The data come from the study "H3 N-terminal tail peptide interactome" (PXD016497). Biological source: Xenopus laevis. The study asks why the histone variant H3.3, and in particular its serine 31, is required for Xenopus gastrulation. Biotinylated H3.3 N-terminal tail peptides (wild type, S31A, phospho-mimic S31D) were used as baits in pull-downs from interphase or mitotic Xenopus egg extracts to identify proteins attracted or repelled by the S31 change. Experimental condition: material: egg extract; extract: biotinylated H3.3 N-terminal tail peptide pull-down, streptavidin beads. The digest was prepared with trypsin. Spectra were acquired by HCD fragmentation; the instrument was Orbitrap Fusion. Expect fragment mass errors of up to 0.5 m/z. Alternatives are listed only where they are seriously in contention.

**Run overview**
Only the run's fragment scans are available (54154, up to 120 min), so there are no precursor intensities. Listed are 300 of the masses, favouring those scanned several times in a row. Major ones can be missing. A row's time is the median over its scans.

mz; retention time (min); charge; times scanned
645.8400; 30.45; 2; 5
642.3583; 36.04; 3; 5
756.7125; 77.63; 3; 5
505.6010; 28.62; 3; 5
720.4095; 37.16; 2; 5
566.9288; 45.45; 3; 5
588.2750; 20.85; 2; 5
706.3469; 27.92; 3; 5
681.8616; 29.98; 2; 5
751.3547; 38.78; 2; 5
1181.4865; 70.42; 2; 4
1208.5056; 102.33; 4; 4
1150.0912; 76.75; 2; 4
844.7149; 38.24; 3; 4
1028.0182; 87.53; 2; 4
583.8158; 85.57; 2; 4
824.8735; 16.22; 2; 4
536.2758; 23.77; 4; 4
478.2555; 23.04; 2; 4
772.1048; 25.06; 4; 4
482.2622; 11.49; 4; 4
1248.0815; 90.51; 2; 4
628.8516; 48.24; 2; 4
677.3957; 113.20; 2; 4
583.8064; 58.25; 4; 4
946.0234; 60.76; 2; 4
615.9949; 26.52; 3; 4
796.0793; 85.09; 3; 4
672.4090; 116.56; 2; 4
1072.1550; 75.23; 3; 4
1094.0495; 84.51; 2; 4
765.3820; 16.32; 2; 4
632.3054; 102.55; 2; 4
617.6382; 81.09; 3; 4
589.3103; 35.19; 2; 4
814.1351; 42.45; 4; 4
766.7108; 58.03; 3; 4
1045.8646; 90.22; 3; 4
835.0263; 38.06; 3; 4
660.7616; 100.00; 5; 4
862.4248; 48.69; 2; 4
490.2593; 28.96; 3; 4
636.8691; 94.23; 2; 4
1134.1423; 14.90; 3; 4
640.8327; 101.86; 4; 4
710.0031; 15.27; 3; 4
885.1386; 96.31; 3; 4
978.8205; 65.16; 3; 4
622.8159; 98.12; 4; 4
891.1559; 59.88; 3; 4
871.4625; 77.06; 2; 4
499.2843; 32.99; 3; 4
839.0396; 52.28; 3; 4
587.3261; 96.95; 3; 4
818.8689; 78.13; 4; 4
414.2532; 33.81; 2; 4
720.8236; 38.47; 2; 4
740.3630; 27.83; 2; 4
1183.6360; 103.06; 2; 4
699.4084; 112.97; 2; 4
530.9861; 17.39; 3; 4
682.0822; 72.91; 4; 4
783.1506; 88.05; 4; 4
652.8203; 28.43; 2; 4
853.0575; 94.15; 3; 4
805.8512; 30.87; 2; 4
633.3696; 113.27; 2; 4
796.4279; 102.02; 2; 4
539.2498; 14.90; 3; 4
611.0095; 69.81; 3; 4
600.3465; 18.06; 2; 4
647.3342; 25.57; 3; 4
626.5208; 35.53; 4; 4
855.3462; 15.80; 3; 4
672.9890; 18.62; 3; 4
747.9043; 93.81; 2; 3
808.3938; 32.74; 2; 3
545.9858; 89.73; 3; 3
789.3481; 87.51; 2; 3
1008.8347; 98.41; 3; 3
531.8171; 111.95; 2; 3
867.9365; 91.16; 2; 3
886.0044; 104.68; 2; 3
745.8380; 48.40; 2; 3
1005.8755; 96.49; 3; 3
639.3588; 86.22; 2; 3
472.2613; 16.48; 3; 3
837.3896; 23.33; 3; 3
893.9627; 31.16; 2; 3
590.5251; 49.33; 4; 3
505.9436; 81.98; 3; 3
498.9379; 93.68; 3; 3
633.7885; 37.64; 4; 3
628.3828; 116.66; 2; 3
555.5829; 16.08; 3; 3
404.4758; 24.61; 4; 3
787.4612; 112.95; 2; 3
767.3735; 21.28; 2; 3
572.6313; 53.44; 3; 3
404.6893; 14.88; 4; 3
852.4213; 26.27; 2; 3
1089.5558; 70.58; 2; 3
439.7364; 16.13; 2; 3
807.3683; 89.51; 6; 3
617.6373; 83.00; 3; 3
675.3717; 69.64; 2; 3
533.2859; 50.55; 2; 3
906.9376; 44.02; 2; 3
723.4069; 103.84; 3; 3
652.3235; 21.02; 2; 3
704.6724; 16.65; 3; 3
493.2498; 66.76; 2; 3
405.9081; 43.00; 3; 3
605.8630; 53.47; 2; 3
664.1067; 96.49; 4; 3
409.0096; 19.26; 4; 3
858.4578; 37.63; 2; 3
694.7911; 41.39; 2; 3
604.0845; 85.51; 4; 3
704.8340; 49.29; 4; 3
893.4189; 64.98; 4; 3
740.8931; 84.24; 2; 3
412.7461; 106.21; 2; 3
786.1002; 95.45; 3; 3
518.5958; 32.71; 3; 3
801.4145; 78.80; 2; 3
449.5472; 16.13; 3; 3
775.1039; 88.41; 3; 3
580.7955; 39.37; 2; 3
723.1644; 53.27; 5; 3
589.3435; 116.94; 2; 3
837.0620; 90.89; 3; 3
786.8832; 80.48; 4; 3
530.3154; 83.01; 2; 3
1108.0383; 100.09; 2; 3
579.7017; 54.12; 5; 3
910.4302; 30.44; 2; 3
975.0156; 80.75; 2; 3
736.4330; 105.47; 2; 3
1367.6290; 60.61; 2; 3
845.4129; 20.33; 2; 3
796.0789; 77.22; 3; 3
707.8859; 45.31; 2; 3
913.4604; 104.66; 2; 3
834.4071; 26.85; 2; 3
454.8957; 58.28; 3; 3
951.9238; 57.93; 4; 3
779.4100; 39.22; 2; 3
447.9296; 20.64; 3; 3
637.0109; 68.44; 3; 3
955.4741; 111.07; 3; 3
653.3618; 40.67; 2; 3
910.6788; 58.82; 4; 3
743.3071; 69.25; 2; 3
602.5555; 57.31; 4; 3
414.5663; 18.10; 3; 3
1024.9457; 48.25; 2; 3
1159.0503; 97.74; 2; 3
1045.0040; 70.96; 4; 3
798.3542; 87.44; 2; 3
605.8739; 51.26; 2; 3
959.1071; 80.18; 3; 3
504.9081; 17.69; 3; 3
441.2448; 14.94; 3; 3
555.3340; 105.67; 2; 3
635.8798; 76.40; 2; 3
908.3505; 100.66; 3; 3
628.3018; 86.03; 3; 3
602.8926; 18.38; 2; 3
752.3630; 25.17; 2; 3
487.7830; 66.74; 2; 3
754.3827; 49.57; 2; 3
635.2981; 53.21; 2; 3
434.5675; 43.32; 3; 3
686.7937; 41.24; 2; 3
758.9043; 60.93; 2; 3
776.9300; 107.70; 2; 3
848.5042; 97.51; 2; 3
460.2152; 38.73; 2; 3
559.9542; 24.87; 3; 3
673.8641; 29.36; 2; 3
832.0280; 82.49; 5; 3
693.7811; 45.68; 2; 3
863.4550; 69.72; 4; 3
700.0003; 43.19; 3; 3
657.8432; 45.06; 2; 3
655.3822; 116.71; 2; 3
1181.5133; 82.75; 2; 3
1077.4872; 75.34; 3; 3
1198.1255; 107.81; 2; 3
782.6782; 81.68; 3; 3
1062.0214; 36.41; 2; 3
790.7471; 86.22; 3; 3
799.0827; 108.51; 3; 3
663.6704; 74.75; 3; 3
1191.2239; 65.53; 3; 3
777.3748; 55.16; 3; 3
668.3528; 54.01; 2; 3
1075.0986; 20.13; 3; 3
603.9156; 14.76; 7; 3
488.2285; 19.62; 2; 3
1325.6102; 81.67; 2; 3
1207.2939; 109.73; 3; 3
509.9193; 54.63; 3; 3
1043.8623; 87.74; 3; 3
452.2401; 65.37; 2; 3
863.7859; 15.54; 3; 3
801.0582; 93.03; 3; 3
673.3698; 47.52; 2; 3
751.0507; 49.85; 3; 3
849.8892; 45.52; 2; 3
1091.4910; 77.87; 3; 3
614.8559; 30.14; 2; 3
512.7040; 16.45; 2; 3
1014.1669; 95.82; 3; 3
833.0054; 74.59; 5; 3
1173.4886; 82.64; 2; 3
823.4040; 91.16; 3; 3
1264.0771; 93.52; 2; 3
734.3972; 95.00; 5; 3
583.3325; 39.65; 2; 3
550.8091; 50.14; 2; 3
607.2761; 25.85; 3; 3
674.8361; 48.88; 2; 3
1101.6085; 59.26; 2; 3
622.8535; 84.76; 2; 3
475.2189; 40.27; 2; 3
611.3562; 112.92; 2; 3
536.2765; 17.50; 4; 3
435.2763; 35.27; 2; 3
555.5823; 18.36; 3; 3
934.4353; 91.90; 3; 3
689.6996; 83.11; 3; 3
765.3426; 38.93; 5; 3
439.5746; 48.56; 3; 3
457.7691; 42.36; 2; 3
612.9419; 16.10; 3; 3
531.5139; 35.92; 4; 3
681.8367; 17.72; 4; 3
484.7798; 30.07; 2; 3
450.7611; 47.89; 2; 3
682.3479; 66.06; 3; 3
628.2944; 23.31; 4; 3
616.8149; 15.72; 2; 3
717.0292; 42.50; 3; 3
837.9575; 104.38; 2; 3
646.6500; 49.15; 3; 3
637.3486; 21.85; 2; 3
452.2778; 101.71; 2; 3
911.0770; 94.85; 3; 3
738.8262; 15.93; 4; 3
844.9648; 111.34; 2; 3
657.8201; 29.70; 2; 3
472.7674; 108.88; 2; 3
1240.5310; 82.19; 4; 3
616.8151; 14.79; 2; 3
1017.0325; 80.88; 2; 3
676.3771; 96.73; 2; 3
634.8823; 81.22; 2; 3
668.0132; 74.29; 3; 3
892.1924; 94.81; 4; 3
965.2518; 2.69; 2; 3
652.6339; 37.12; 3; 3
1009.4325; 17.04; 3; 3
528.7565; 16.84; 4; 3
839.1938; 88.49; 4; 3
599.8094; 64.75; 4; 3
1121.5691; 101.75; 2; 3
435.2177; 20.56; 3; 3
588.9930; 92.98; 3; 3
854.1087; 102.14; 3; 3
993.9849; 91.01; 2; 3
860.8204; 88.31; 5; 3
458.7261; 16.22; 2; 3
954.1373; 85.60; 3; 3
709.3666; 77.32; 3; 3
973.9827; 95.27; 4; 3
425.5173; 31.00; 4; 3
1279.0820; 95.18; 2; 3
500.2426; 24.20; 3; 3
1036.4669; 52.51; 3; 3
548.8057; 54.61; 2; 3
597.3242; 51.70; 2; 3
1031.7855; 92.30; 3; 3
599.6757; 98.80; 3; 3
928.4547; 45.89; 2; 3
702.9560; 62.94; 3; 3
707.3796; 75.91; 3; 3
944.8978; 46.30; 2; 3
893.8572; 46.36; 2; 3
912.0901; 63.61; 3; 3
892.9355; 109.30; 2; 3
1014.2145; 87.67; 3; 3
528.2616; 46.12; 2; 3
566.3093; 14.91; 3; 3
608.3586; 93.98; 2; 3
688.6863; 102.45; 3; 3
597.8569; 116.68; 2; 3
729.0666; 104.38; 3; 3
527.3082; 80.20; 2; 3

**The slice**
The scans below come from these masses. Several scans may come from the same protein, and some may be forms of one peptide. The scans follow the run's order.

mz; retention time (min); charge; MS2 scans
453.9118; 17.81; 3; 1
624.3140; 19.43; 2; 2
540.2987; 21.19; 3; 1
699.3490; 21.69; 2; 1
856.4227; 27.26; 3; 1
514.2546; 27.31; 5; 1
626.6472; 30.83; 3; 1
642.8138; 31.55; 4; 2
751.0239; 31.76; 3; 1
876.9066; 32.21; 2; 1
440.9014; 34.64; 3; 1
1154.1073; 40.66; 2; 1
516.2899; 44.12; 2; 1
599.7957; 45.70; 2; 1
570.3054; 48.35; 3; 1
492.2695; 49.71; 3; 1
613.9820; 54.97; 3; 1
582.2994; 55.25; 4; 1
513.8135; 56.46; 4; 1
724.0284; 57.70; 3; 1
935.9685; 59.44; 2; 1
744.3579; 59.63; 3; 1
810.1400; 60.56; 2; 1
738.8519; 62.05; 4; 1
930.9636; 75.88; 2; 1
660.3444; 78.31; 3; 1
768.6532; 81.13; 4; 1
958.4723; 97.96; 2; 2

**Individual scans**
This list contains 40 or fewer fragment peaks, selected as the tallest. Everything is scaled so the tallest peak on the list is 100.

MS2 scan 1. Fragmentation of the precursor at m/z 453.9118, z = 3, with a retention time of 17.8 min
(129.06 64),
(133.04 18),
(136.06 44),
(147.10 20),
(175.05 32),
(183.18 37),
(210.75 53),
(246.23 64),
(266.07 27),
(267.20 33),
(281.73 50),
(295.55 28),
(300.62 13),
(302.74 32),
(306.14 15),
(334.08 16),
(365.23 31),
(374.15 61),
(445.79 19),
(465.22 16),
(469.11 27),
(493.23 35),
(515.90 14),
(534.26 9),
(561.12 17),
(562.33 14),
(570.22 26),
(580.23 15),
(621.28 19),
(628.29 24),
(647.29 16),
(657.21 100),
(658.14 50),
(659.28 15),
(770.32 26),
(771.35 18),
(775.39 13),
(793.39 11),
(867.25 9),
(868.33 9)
Explained peaks: 136.06: immonium Y, 175.05: y1+, 266.07: b2+, 295.55: b6++, 306.14: y2+, 465.22: a5+, 469.11: y3+, 493.23: b5+, 570.22: y4+, 657.21: y5+, 658.14: y5+ iso1, 770.32: y6+, 867.25: y7+
ID: KHGAVPLSTYMR - 0.99
From: Large ribosomal subunit protein eL21 (rpl21.L, Q7SZB3)

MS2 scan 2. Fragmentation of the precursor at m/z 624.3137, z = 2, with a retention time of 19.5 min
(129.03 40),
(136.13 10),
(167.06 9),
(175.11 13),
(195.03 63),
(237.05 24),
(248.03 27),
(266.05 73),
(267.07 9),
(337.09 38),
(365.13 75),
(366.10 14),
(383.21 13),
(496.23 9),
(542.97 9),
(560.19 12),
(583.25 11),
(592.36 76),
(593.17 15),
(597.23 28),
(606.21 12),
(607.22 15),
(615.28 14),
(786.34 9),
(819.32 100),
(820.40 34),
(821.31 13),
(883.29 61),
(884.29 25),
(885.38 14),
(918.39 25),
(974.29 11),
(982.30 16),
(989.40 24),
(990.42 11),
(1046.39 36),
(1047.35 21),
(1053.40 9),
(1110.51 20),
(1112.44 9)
Explained peaks: 136.13: immonium Y, 167.06: a2+, 175.11: y1+, 195.03: b2+, 248.03: b3-H2O+, 266.05: b3+, 337.09: y5++, 365.13: b4+, 366.10: b4+ iso1, 615.28: parent-H2O++, 786.34: y6+, 883.29: y7+, 884.29: y7+ iso1, 982.30: y8+, 1053.40: y9+, 1110.51: y10+
ID: HGAVPLSTYM[Oxidation]R - 0.99
From: Large ribosomal subunit protein eL21 (rpl21.L, Q7SZB3)

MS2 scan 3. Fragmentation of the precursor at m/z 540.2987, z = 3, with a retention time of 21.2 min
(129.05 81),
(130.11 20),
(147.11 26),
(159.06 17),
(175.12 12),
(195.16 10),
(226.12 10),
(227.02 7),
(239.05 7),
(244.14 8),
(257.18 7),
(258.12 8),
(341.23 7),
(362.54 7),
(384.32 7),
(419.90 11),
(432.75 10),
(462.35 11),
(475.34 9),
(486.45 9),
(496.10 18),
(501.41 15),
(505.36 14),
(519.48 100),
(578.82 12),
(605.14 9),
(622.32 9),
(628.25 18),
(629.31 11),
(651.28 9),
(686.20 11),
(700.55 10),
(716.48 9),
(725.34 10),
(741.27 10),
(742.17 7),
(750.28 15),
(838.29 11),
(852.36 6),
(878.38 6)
Explained peaks: 129.05: y1-H2O+, 147.11: y1+, 258.12: y2-NH3+, 496.10: y9++ or b5-NH3+, 628.25: b6+, 741.27: b7+, 750.28: y7+, 852.36: b8-NH3+, 878.38: y8+
ID: KGDIVDIKGM[Oxidation]GTIQK - 0.90
From: Large ribosomal subunit protein eL21 (rpl21.L, Q7SZB3)

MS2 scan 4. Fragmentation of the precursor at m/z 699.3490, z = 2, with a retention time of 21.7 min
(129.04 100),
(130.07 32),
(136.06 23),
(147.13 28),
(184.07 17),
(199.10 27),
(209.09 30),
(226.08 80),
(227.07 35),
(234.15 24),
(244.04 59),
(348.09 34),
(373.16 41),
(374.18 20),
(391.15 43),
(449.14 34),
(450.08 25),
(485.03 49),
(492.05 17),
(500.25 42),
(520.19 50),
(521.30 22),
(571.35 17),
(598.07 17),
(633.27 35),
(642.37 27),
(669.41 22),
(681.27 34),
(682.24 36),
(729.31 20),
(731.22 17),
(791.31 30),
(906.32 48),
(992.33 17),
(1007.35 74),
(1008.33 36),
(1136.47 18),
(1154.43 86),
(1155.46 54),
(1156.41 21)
Explained peaks: 129.04: y1-H2O+, 147.13: y1+, 226.08: b2-H2O+, 234.15: y2+, 244.04: b2+, 348.09: y3+, 373.16: b3-H2O+, 391.15: b3+, 449.14: y4+, 492.05: b4+, 520.19: y5+, 521.30: y5+ iso1, 633.27: y6+, 791.31: y8+, 906.32: y9+, 1007.35: y10+, 1008.33: y10+ iso1, 1136.47: y11-H2O+ or a11+, 1154.43: y11+, 1155.46: y11+ iso1
ID: DKFTDSAIATNSK - 0.99
From: Ataxin-2-like protein isoform X1 (atxn2l.L, A0A8J1LST8)

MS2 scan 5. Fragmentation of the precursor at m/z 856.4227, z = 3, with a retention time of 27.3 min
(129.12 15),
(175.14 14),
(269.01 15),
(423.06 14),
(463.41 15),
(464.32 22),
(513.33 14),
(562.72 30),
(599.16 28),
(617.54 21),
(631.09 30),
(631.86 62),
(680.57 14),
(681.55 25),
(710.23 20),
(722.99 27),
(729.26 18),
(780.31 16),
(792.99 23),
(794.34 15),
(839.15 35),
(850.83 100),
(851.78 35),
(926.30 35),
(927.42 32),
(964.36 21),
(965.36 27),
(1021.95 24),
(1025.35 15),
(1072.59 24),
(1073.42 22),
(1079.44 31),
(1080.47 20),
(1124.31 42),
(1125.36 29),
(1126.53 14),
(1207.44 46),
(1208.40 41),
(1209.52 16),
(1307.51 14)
Explained peaks: 175.14: y1+, 269.01: b2-NH3+, 423.06: b3+, 513.33: b9++, 562.72: b10++, 631.09: b11++, 680.57: b12++, 926.30: b8+, 964.36: y9+, 1025.35: b9+, 1079.44: y10+, 1080.47: y10+ iso1, 1124.31: b10+, 1125.36: b10+ iso1, 1207.44: y11+, 1208.40: y11+ iso1
ID: ERHPGSFDVVHVKDANGNNFATR - 0.90
From: Small ribosomal subunit protein eS4 (rps4, P49401)

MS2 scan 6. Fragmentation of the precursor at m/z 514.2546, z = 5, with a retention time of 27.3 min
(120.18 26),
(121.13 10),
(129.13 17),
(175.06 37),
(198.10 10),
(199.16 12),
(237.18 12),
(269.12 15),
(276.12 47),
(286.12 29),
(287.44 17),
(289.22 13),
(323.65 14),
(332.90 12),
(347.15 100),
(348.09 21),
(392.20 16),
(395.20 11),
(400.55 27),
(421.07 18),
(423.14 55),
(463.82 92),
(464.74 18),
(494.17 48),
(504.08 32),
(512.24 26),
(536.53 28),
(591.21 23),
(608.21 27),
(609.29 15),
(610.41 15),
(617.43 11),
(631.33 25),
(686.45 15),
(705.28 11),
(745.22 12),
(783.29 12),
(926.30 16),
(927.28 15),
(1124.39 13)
Same neutral mass as scan 5, in a different charge state and at about the same time. The peaks in common include that scan's b3+, b8+, b10+, b11++ and y1+.
Explained peaks: 175.06: y1+, 269.12: b2-NH3+, 276.12: y2+, 286.12: b2+, 289.22: b5++, 332.90: b6++, 347.15: y3+, 395.20: a3+, 423.14: b3+, 463.82: b8++, 494.17: y4+, 591.21: y5-NH3+, 608.21: y5+, 631.33: b11++, 705.28: y6-NH3+, 745.22: b13++, 783.29: a7+, 926.30: b8+, 1124.39: b10+
ID: ERHPGSFDVVHVKDANGNNFATR - 0.99
From: Small ribosomal subunit protein eS4 (rps4, P49401)

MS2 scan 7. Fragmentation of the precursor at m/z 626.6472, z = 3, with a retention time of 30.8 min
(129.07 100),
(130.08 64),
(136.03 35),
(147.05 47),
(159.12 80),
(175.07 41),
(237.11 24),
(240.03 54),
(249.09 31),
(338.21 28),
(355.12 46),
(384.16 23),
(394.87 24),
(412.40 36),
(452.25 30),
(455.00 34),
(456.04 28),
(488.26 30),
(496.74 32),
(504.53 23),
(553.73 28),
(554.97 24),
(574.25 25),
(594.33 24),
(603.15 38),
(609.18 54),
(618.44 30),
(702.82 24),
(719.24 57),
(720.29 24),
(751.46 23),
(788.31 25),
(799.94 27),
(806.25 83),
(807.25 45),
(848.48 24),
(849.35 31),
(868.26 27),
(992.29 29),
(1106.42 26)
Explained peaks: 129.07: y1-H2O+ or b2++, 147.05: y1+, 159.12: immonium W, 237.11: b4++, 355.12: y3+, 496.74: y9++, 553.73: y10++, 594.33: y11-H2O++, 603.15: y11++, 609.18: b11++, 719.24: y7+, 720.29: y7+ iso1, 788.31: y8-H2O+, 806.25: y8+, 807.25: y8+ iso1, 868.26: b8-H2O+, 992.29: y9+, 1106.42: y10+
ID: QQTDISVNWSGGLHHAK - 0.90
From: Probable histone deacetylase 1-A (hdac1-a, Q91695) (or a close relative)

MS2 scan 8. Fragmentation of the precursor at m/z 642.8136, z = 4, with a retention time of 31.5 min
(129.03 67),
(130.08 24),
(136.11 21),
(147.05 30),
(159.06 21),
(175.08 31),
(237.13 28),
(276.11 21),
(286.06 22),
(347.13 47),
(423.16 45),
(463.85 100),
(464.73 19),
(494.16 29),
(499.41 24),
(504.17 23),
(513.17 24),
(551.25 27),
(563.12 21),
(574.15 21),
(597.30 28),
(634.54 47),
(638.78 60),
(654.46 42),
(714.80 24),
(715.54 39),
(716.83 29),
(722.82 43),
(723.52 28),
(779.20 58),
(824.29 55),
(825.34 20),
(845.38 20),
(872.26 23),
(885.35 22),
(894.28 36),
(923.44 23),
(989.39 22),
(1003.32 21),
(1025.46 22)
Explained peaks: 175.08: y1+, 276.11: y2+, 286.06: b2+, 347.13: y3+, 423.16: b3+, 463.85: b8++, 494.16: y4+, 513.17: b9++, 597.30: b16+++, 654.46: y12++, 722.82: y13++, 779.20: y7+, 894.28: y8+, 1025.46: b9+
ID: ERHPGSFDVVHVKDAN[Deamidated]GNNFATR - 0.45; ERHPGSFDVVHVKDANGNN[Deamidated]FATR - 0.30; ERHPGSFDVVHVKDANGN[Deamidated]NFATR - 0.20
The peaks do not settle the modification site.
From: Small ribosomal subunit protein eS4 (rps4, P49401)

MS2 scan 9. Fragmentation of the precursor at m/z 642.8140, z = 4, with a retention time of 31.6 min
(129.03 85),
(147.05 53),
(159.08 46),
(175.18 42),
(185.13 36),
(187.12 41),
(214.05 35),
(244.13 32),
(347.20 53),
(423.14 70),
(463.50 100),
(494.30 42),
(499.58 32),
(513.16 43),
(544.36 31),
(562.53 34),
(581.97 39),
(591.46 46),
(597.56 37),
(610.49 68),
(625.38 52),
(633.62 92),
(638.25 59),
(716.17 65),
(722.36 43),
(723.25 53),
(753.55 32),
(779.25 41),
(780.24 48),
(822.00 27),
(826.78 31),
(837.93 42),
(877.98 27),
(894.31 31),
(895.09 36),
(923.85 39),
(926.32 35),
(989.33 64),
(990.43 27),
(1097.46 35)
Against scan 5, the neutral mass is about 0.98 Da heavier. Recurring here: scan 5's b3+, b8+, b9++ and y1+.
Explained peaks: 175.18: y1+, 347.20: y3+, 423.14: b3+, 494.30: y4+, 513.16: b9++, 597.56: b16+++, 716.17: y20+++, 722.36: y6+, 723.25: y13++, 779.25: y7+, 822.00: y15++, 837.93: b15++, 894.31: y8+, 923.85: b17++, 926.32: b8+
ID: ERHPGSFDVVHVKDAN[Deamidated]GNNFATR - 0.75; ERHPGSFDVVHVKDANGNN[Deamidated]FATR - 0.10; ERHPGSFDVVHVKDANGN[Deamidated]NFATR - 0.05
The peaks do not settle the modification site.
From: Small ribosomal subunit protein eS4 (rps4, P49401)

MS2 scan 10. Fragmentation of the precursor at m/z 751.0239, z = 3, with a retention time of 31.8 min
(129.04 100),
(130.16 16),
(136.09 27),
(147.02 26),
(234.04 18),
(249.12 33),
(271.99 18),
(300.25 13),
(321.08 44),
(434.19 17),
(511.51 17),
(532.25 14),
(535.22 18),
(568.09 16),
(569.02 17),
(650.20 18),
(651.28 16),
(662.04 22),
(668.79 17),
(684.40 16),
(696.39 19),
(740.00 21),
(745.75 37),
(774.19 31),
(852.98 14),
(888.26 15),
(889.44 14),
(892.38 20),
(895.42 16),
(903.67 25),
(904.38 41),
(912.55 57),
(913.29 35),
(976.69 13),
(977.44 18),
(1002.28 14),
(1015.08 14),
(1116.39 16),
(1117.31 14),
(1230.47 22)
Explained peaks: 300.25: b3+, 511.51: b9++, 532.25: y4+, 568.09: b10++ or b15-H2O+++, 684.40: y11++, 774.19: y6+, 888.26: y7+, 912.55: y15++, 976.69: y16++, 1002.28: y8+, 1116.39: y9+, 1117.31: y9+ iso1, 1230.47: y10+
ID: [Acetyl]-SGLKPETEHNNNNIEEEVR - 0.99
From: a variant or close relative of RNA-binding protein with multiple splicing 2 (rbpms2, Q9YGP5)

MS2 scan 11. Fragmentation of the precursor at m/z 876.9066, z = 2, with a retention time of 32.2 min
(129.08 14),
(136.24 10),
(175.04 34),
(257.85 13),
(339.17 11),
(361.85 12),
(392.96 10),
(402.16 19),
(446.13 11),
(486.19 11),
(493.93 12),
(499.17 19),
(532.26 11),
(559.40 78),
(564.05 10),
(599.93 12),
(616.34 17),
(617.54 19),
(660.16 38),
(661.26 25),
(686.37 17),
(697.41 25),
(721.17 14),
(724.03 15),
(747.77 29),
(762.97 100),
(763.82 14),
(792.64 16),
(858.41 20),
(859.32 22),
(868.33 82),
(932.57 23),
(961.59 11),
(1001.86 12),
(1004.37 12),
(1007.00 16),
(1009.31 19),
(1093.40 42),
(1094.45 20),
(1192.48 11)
Explained peaks: 136.24: immonium Y, 175.04: y1+, 402.16: y3+, 446.13: b7++, 559.40: y9++, 660.16: y5+, 762.97: y12++, 961.59: y8+, 1093.40: b9+, 1094.45: b9+ iso1
ID: [Acetyl]-ADYEDRVSDEEKVR - 0.99
From: F-actin-capping protein subunit alpha (capza1.L, A0A1L8HF09)

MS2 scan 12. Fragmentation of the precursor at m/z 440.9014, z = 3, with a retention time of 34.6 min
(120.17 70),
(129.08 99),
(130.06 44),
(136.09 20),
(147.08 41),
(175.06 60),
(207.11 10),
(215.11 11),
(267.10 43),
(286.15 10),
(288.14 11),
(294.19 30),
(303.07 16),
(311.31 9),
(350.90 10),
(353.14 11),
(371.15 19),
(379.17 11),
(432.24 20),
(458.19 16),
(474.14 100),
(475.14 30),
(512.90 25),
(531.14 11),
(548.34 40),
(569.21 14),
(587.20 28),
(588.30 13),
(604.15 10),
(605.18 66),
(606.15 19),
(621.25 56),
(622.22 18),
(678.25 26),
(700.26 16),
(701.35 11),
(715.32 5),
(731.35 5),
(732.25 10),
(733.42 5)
Explained peaks: 120.17: immonium F, 175.06: y1+, 294.19: b5++, 303.07: y2+, 311.31: y5++, 350.90: b6++, 353.14: b3-H2O+, 371.15: b3+, 432.24: y7++, 458.19: b4+, 474.14: y4+, 475.14: y4+ iso1, 569.21: b5-H2O+, 587.20: b5+, 588.30: b5+ iso1, 621.25: y5+, 622.22: y5+ iso1, 700.26: b6+
ID: KELSELFGNQR - 0.99
From: Peroxiredoxin-5 (XELAEV_18022201mg, A0A974HNH0)

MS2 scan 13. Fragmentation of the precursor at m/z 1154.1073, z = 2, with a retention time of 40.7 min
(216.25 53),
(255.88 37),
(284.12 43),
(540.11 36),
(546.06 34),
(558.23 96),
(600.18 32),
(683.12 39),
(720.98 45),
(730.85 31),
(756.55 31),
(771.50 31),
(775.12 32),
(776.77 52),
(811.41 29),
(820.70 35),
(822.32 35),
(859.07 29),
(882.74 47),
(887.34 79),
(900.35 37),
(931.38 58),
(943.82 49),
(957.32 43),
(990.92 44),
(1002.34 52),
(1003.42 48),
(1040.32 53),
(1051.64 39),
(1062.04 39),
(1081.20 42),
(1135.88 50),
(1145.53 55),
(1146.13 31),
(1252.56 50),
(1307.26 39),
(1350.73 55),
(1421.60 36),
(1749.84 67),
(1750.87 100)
Explained peaks: 284.12: b3-H2O+, 540.11: b5-H2O+, 546.06: y6+, 558.23: b5+, 811.41: b8+, 887.34: y9+, 1002.34: y10+, 1081.20: b21++, 1749.84: y17+
ID: LTSKQPVGFVTFDNRAGAEAAK - 0.90
From: RNA-binding protein with multiple splicing 2 (rbpms2, Q9YGP5)

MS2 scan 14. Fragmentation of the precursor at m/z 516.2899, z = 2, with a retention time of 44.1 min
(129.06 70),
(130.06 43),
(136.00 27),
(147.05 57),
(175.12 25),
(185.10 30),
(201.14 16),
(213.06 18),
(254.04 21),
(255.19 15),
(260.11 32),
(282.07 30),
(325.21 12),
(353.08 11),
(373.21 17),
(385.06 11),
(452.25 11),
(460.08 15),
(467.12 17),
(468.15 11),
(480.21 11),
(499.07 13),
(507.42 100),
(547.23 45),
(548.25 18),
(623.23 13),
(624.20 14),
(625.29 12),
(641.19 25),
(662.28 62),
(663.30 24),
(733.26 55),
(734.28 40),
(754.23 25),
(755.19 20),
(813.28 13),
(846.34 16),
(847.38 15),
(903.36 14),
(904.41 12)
Explained peaks: 129.06: y1-H2O+, 147.05: y1+, 260.11: y2+, 282.07: b3-NH3+, 353.08: b4-NH3+, 373.21: y3+, 452.25: y9++, 460.08: y4+, 467.12: b5-H2O+, 507.42: parent-H2O++, 547.23: y5+, 548.25: y5+ iso1, 641.19: b7-H2O+, 662.28: y6+, 663.30: y6+ iso1, 733.26: y7+, 754.23: b8-H2O+, 846.34: y8+, 903.36: y9+
ID: QGLADSSLLK - 0.99
From: Ataxin-10 (atxn10.L, A0A8J1ML41)

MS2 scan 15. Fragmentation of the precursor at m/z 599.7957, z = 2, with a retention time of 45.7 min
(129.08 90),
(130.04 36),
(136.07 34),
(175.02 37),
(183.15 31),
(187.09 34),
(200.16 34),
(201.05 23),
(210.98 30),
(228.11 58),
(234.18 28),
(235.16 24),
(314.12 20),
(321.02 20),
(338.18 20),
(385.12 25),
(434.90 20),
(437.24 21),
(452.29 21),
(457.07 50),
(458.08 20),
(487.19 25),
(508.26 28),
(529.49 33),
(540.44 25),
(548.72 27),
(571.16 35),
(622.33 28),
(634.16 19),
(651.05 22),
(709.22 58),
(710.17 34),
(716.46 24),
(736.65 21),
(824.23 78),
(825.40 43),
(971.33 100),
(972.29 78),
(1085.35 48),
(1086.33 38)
Explained peaks: 136.07: immonium Y, 175.02: y1+, 200.16: a2+, 210.98: b2-NH3+, 228.11: b2+, 321.02: y2-NH3+, 338.18: y2+, 437.24: y3+, 508.26: y4+, 622.33: y5+, 709.22: y6+, 710.17: y6+ iso1, 824.23: y7+, 825.40: y7+ iso1, 971.33: y8+, 972.29: y8+ iso1, 1085.35: y9+, 1086.33: y9+ iso1
ID: INFDSNAVYR - 0.99
From: Succinate--CoA ligase [ADP-forming] subunit beta, mitochondrial (SUCLA2, A0A974DPA3)

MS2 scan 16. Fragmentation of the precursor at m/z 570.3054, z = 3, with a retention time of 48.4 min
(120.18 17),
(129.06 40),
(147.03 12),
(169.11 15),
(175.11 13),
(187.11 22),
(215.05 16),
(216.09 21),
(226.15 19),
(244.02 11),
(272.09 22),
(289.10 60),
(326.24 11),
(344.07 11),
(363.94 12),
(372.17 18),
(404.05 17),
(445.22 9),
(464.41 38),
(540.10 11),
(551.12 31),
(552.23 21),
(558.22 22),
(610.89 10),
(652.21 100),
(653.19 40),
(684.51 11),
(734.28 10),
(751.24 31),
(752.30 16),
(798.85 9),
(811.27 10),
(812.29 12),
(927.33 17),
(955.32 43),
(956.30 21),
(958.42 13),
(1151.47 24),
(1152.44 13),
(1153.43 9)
Against scan 13, the neutral mass is about 598.31 Da lighter. The peaks in common include scan 13's b5+ and b8+. Shifted by that mass: scan 13's y9+ to 289.10 (y2+ here), y10+ to 404.05 (y3+ here), y17+ to 1151.47 (y10+ here).
Explained peaks: 175.11: y1+, 187.11: a2+, 215.05: b2+, 216.09: b4++, 272.09: y2-NH3+, 289.10: y2+, 404.05: y3+, 551.12: y4+, 558.22: b5+, 652.21: y5+, 653.19: y5+ iso1, 734.28: y6-NH3+, 751.24: y6+, 752.30: y6+ iso1, 798.85: y14++, 811.27: b8+, 955.32: y8+, 956.30: y8+ iso1, 958.42: b9+, 1151.47: y10+, 1152.44: y10+ iso1
ID: LTSKQPVGFVTFDNR - 0.99
From: RNA-binding protein with multiple splicing 2 (rbpms2, Q9YGP5)

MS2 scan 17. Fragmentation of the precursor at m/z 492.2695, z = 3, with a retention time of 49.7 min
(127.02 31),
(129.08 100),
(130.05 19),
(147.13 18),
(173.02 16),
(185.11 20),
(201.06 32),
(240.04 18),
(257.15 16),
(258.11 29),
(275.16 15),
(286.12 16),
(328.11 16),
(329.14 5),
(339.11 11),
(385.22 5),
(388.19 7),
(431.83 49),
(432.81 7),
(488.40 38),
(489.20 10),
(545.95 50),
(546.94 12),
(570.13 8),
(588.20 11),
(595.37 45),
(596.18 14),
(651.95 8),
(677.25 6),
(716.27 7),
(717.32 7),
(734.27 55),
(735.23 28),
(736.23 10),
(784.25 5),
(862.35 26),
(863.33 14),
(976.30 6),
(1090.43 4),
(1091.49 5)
Explained peaks: 129.08: y1-H2O+, 147.13: y1+, 173.02: b2+, 257.15: y2-H2O+, 258.11: a3+ or y2-NH3+, 275.16: y2+, 286.12: b3+, 339.11: y6++, 385.22: b4+, 388.19: y3+, 431.83: y8++, 488.40: y9++, 545.95: y10++, 595.37: y11++, 651.95: y12++, 677.25: y6+, 716.27: y7-H2O+, 717.32: y7-NH3+, 734.27: y7+, 735.23: y7+ iso1, 862.35: y8+, 863.33: y8+ iso1, 1090.43: y10+
ID: GDIVDIKGMGTIQK - 0.99
From: Large ribosomal subunit protein eL21 (rpl21.L, Q7SZB3)

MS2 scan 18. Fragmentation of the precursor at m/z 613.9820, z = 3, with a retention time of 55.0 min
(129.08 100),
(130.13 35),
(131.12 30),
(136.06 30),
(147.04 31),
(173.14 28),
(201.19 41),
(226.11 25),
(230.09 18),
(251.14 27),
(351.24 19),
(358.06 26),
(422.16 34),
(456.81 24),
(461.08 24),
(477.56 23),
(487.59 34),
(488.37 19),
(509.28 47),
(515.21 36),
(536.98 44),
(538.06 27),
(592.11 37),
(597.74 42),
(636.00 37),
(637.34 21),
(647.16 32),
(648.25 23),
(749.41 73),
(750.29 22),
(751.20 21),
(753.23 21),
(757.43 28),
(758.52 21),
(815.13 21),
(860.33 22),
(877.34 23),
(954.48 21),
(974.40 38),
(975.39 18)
Explained peaks: 129.08: y1-H2O+, 147.04: y1+, 251.14: a2+, 351.24: y3+, 422.16: y4+, 487.59: y9++, 536.98: y5+, 636.00: y6+, 637.34: b5+, 749.41: y7+, 750.29: y7+ iso1, 860.33: y8-NH3+, 877.34: y8+, 974.40: y9+, 975.39: y9+ iso1
ID: MFKETQTPQLVDAGFK - 0.99
From: Guanidinoacetate N-methyltransferase A (gamt-a, Q7ZXG7)

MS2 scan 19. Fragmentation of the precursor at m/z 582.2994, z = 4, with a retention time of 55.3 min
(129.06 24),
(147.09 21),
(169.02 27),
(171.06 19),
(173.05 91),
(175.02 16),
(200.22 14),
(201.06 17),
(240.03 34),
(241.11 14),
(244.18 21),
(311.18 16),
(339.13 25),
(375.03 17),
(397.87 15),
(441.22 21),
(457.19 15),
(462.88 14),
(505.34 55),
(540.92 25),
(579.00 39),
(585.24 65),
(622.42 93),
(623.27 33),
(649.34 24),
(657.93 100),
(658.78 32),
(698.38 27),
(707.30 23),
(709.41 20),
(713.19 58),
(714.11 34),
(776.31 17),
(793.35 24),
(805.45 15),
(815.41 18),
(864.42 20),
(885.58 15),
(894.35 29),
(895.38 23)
Explained peaks: 129.06: y1-H2O+, 147.09: y1+, 173.05: a2+, 201.06: b2+, 244.18: y2+, 505.34: y10++, 579.00: y11++, 585.24: y6+, 622.42: y12++, 657.93: y13++, 698.38: y7+, 707.30: y14++, 709.41: y22+++, 793.35: y16++, 894.35: y18++
ID: SLPAAVSDGDVASFSSHIGGARPK - 0.99
From: Zinc finger FYVE domain-containing protein (zfyve16.L, A0A1L8I1V2)

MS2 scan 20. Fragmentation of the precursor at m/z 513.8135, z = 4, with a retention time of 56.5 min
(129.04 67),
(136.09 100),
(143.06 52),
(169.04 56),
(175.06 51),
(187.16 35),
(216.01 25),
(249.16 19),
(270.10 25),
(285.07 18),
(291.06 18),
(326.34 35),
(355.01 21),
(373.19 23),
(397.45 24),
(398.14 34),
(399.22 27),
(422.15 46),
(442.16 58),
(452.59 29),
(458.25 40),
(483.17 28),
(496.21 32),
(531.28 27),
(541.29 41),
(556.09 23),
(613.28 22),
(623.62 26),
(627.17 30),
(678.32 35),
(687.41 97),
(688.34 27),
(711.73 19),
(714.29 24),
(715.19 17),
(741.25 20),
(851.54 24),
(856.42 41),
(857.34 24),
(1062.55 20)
Explained peaks: 169.04: a2+, 175.06: y1+, 270.10: y2-H2O+, 291.06: b6++, 355.01: b4+, 483.17: b5+, 496.21: b11++, 531.28: y9++, 613.28: y5+, 687.41: y13++, 714.29: y6+, 851.54: y7+
ID: PVASKPVPGSAPLHTVLLLR - 0.90
From: LOC496023 protein (pxmp2.L, Q5PQ06)

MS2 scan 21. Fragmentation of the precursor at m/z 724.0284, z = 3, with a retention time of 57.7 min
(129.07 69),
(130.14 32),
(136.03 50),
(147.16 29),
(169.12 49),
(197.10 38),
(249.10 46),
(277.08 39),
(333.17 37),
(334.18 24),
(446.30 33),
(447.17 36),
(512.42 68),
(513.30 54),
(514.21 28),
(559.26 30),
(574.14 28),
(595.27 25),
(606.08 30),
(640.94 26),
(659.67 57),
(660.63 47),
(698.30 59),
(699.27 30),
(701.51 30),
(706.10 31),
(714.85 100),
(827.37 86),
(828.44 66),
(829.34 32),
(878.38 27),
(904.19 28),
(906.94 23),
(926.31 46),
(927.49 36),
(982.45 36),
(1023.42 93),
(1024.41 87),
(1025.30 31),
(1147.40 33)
Explained peaks: 512.42: y9++, 574.14: b11++, 698.30: y6+, 699.27: y6+ iso1, 827.37: y7+, 878.38: b17++, 926.31: y8+, 1023.42: y9+, 1147.40: b11+
ID: TQHPGSASFSFPVEGQPLQR - 0.90
From: a variant or close relative of non-specific serine/threonine protein kinase (araf.L, Q6PA51)

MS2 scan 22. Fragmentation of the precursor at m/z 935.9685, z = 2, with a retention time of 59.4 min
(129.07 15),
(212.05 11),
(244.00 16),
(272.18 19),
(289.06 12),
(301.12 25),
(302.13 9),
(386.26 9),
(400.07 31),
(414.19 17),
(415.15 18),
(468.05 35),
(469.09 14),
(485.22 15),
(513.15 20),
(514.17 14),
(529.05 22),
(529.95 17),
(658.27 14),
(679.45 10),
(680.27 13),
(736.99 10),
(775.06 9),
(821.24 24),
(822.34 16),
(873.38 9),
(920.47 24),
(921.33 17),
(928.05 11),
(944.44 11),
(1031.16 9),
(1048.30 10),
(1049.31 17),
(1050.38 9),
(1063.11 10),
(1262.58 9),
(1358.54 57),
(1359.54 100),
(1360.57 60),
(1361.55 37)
Explained peaks: 129.07: a2+ or y1-H2O+, 244.00: a3+ or y2-NH3+, 272.18: b3+, 301.12: y3-NH3+, 400.07: b4+, 415.15: y4+, 485.22: a5+, 513.15: b5+, 529.05: y6+, 658.27: y7+, 680.27: y13++, 821.24: y8+, 822.34: y8+ iso1, 920.47: y9+, 921.33: y9+ iso1, 1048.30: y10+, 1358.54: y13+
ID: VGDQLPNVQVYEGGPGNK - 0.99
From: Peroxiredoxin-5 (XELAEV_18022201mg, A0A974HNH0)

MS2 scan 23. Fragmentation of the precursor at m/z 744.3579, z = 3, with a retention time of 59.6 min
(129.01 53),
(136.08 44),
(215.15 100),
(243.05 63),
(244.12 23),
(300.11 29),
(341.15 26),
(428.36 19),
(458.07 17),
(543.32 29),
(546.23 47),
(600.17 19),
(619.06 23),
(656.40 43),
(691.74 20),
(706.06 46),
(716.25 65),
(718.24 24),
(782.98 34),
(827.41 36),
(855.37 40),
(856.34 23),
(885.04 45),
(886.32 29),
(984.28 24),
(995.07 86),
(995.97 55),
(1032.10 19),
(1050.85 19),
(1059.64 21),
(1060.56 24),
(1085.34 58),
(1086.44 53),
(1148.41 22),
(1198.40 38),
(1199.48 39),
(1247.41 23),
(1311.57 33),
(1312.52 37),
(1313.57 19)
Explained peaks: 136.08: immonium Y, 215.15: a2+, 243.05: b2+, 300.11: b3+, 428.36: y8++, 543.32: y10++, 546.23: y5+, 600.17: y11++, 656.40: y12++, 706.06: y13++, 718.24: y7+, 827.41: y15++, 855.37: y8+, 856.34: y8+ iso1, 885.04: y16++, 984.28: y9+, 995.07: y18++, 1050.85: y19-NH3++ or y19-H2O++, 1059.64: y19++, 1085.34: y10+, 1198.40: y11+, 1247.41: b11+, 1311.57: y12+
ID: IEGYDDQVLITEHGDLGNSR - 0.99
From: F-actin-capping protein subunit alpha (capza1.L, A0A1L8HF09)

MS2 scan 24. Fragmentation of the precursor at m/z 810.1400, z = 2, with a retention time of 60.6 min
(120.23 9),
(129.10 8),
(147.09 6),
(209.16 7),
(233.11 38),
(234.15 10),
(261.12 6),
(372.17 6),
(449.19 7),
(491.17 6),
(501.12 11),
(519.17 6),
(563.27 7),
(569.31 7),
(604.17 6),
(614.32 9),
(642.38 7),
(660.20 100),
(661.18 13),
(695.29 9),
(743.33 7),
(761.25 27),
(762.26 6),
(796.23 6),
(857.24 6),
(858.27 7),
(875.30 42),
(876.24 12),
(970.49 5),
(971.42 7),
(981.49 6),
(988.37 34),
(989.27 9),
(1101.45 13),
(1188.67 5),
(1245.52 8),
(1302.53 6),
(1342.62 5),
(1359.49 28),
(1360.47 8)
Explained peaks: none
ID: not identified

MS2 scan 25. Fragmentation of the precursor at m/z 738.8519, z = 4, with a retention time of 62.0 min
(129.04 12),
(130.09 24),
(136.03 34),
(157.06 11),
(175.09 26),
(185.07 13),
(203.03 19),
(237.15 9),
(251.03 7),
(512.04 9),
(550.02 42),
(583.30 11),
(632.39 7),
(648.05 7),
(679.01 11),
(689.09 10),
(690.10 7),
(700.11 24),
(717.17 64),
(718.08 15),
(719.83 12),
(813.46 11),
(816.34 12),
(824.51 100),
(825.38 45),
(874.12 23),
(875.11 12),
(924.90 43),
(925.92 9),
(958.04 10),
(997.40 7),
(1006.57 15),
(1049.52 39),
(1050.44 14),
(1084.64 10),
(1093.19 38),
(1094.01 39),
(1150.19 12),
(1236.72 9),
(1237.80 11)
Explained peaks: 136.03: immonium Y, 157.06: y1-H2O+, 175.09: y1+, 185.07: b2-H2O+, 203.03: b2+, 550.02: y13+++, 583.30: y14+++, 700.11: y17+++, 824.51: y13++, 874.12: y14++, 924.90: y15++, 1049.52: y17++, 1093.19: y18++, 1236.72: y21++
ID: TTYDSSLSSYTVPLEKDNTDEFRQR - 0.90
From: Ataxin-2-like protein isoform X1 (atxn2l.L, A0A8J1LST8)

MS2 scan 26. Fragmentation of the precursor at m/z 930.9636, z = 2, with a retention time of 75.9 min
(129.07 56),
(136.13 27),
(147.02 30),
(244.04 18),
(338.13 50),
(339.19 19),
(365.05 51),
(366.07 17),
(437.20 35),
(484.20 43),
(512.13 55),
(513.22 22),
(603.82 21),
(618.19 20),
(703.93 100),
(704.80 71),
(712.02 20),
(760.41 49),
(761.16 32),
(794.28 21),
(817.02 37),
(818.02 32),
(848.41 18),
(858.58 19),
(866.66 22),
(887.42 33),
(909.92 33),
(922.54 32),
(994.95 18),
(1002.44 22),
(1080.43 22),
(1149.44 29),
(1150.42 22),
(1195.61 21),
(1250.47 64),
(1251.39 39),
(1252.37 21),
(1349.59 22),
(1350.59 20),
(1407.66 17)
Against scan 13, the neutral mass is about 446.29 Da lighter. Recurring here: that scan's y9+ and y10+. Shifted by that mass: that scan's b8+ to 365.05 (b4+ here).
Explained peaks: 129.07: y1-H2O+, 147.02: y1+, 365.05: b4+, 366.07: b4+ iso1, 484.20: a5+, 512.13: b5+, 513.22: b5+ iso1, 887.42: y9+, 1002.44: y10+, 1149.44: y11+, 1150.42: y11+ iso1, 1250.47: y12+, 1251.39: y12+ iso1, 1349.59: y13+, 1350.59: y13+ iso1
ID: [Gln->pyro-Glu]-QPVGFVTFDNRAGAEAAK - 0.90
From: RNA-binding protein with multiple splicing 2 (rbpms2, Q9YGP5)

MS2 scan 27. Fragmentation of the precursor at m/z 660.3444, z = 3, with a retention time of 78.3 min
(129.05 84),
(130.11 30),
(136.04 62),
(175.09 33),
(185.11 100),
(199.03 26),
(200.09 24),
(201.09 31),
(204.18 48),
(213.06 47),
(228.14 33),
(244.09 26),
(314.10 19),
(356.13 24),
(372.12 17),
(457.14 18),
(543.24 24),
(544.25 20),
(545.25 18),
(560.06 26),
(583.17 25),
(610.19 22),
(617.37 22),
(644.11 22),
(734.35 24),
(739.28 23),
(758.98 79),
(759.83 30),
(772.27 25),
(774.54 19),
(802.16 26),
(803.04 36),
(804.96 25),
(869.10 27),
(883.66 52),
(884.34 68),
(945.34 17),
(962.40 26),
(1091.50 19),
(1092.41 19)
Explained peaks: 129.05: y1-H2O+, 136.04: immonium Y, 185.11: a2+, 204.18: y2+, 213.06: b2+, 560.06: b5+, 734.35: y7+, 758.98: y14++, 802.16: y15++, 884.34: y16++, 945.34: y9-NH3+, 962.40: y9+
ID: IVYSPEEAKDIASQMIGK - 0.90
From: Succinate--CoA ligase [ADP-forming] subunit beta, mitochondrial (SUCLA2, A0A974DPA3)

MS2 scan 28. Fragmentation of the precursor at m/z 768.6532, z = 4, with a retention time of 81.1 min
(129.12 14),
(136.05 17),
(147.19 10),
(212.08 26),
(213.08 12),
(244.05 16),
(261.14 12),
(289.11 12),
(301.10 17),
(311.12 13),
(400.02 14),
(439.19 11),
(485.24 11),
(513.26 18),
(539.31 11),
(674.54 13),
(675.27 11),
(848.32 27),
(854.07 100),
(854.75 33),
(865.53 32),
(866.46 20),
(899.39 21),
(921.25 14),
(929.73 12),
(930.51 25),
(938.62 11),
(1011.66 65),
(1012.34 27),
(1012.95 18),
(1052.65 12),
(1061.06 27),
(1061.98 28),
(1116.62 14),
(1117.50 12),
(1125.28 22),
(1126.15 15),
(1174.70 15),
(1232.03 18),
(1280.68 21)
Explained peaks: 129.12: a2+ or y1-H2O+, 136.05: immonium Y, 147.19: y1+, 244.05: a3+ or y2-NH3+, 261.14: y2+, 400.02: b4+, 485.24: a5+, 513.26: b5+, 539.31: y14+++, 674.54: y11++, 854.07: y23+++ or b17-H2O++, 865.53: y16++, 1011.66: y18++, 1061.06: y19++, 1125.28: y20++, 1174.70: y21++, 1232.03: y22++
ID: VGDQLPNVQVYEGGPGNKVNIRDLFTNK - 0.99
From: Peroxiredoxin-5 (XELAEV_18022201mg, A0A974HNH0)

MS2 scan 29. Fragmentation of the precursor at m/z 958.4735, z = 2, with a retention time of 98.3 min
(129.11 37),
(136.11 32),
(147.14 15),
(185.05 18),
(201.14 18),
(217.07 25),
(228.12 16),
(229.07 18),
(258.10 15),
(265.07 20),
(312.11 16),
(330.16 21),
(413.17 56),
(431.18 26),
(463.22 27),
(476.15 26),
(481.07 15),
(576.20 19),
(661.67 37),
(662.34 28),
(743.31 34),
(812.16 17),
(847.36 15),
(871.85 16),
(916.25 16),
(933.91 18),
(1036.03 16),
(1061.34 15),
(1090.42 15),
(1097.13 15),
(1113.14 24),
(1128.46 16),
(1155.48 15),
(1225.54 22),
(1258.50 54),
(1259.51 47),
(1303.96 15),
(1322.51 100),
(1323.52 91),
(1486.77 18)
Explained peaks: 129.11: y1-H2O+, 136.11: immonium Y, 147.14: y1+, 217.07: b2+, 258.10: y2-H2O+, 312.11: b3-H2O+, 330.16: b3+, 413.17: b4-H2O+, 431.18: b4+, 476.15: y4+, 576.20: b5-H2O+, 661.67: y12++, 743.31: y13++, 1225.54: y11+, 1322.51: y12+, 1323.52: y12+ iso1
ID: TDITYPAGFM[Oxidation]DVISIEK - 0.99
From: Small ribosomal subunit protein eS4 (rps4, P49401)

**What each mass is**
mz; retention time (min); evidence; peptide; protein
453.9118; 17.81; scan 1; KHGAVPLSTYMR; rpl21.L
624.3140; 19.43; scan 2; HGAVPLSTYM[Oxidation]R; rpl21.L
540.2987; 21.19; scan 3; KGDIVDIKGM[Oxidation]GTIQK; rpl21.L
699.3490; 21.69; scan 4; DKFTDSAIATNSK; atxn2l.L
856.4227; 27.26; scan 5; ERHPGSFDVVHVKDANGNNFATR; rps4
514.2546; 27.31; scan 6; ERHPGSFDVVHVKDANGNNFATR; rps4
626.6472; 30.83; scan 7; QQTDISVNWSGGLHHAK; hdac1-a (or a close relative)
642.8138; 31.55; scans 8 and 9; ERHPGSFDVVHVKDAN[Deamidated]GNNFATR (site uncertain); rps4
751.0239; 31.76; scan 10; [Acetyl]-SGLKPETEHNNNNIEEEVR; a variant or close relative of rbpms2
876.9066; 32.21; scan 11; [Acetyl]-ADYEDRVSDEEKVR; capza1.L
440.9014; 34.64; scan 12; KELSELFGNQR; Peroxiredoxin-5 (A0A974HNH0)
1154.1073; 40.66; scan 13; LTSKQPVGFVTFDNRAGAEAAK; rbpms2
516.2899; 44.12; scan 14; QGLADSSLLK; atxn10.L
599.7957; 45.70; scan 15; INFDSNAVYR; SUCLA2
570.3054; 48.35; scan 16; LTSKQPVGFVTFDNR; rbpms2
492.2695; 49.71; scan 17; GDIVDIKGMGTIQK; rpl21.L
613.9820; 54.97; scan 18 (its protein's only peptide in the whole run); MFKETQTPQLVDAGFK; gamt-a (rests on one peptide)
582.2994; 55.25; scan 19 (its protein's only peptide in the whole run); SLPAAVSDGDVASFSSHIGGARPK; zfyve16.L (rests on one peptide)
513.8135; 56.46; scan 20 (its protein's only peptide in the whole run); PVASKPVPGSAPLHTVLLLR; pxmp2.L (rests on one peptide)
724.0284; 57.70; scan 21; TQHPGSASFSFPVEGQPLQR; a variant or close relative of araf.L
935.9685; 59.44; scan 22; VGDQLPNVQVYEGGPGNK; Peroxiredoxin-5 (A0A974HNH0)
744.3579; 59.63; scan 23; IEGYDDQVLITEHGDLGNSR; capza1.L
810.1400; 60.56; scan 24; unassigned; -
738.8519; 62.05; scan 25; TTYDSSLSSYTVPLEKDNTDEFRQR; atxn2l.L
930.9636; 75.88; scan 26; [Gln->pyro-Glu]-QPVGFVTFDNRAGAEAAK; rbpms2
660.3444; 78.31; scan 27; IVYSPEEAKDIASQMIGK; SUCLA2
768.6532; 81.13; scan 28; VGDQLPNVQVYEGGPGNKVNIRDLFTNK; Peroxiredoxin-5 (A0A974HNH0)
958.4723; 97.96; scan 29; TDITYPAGFM[Oxidation]DVISIEK; rps4

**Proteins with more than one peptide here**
- Scans 1, 2, 3 and 17: 4 peptides of Large ribosomal subunit protein eL21 (rpl21.L, Q7SZB3). These scans cover residues 21-32 and 36-50 of its 160 residues.
- Scans 4 and 25: 2 peptides of Ataxin-2-like protein isoform X1 (atxn2l.L, A0A8J1LST8). These scans cover residues 151-163 and 213-237 of its 946 residues.
- Scans 5, 6, 8, 9 and 29: 2 peptides of Small ribosomal subunit protein eS4 (rps4, P49401). These scans cover residues 78-94 and 199-221 of its 263 residues.
- Scans 10, 13, 16 and 26: 4 peptides of RNA-binding protein with multiple splicing 2 (rbpms2, Q9YGP5) or of its close relatives.
- Scans 11 and 23: 2 peptides of F-actin-capping protein subunit alpha (capza1.L, A0A1L8HF09). These scans cover residues 2-15 and 67-86 of its 286 residues.
- Scans 12, 22 and 28: 3 peptides of Peroxiredoxin-5 (XELAEV_18022201mg, A0A974HNH0). These scans cover residues 59-86 and 169-179 of its 216 residues.
- Scans 15 and 27: 2 peptides of Succinate--CoA ligase [ADP-forming] subunit beta, mitochondrial (SUCLA2, A0A974DPA3). These scans cover residues 118-135 and 272-281 of its 460 residues.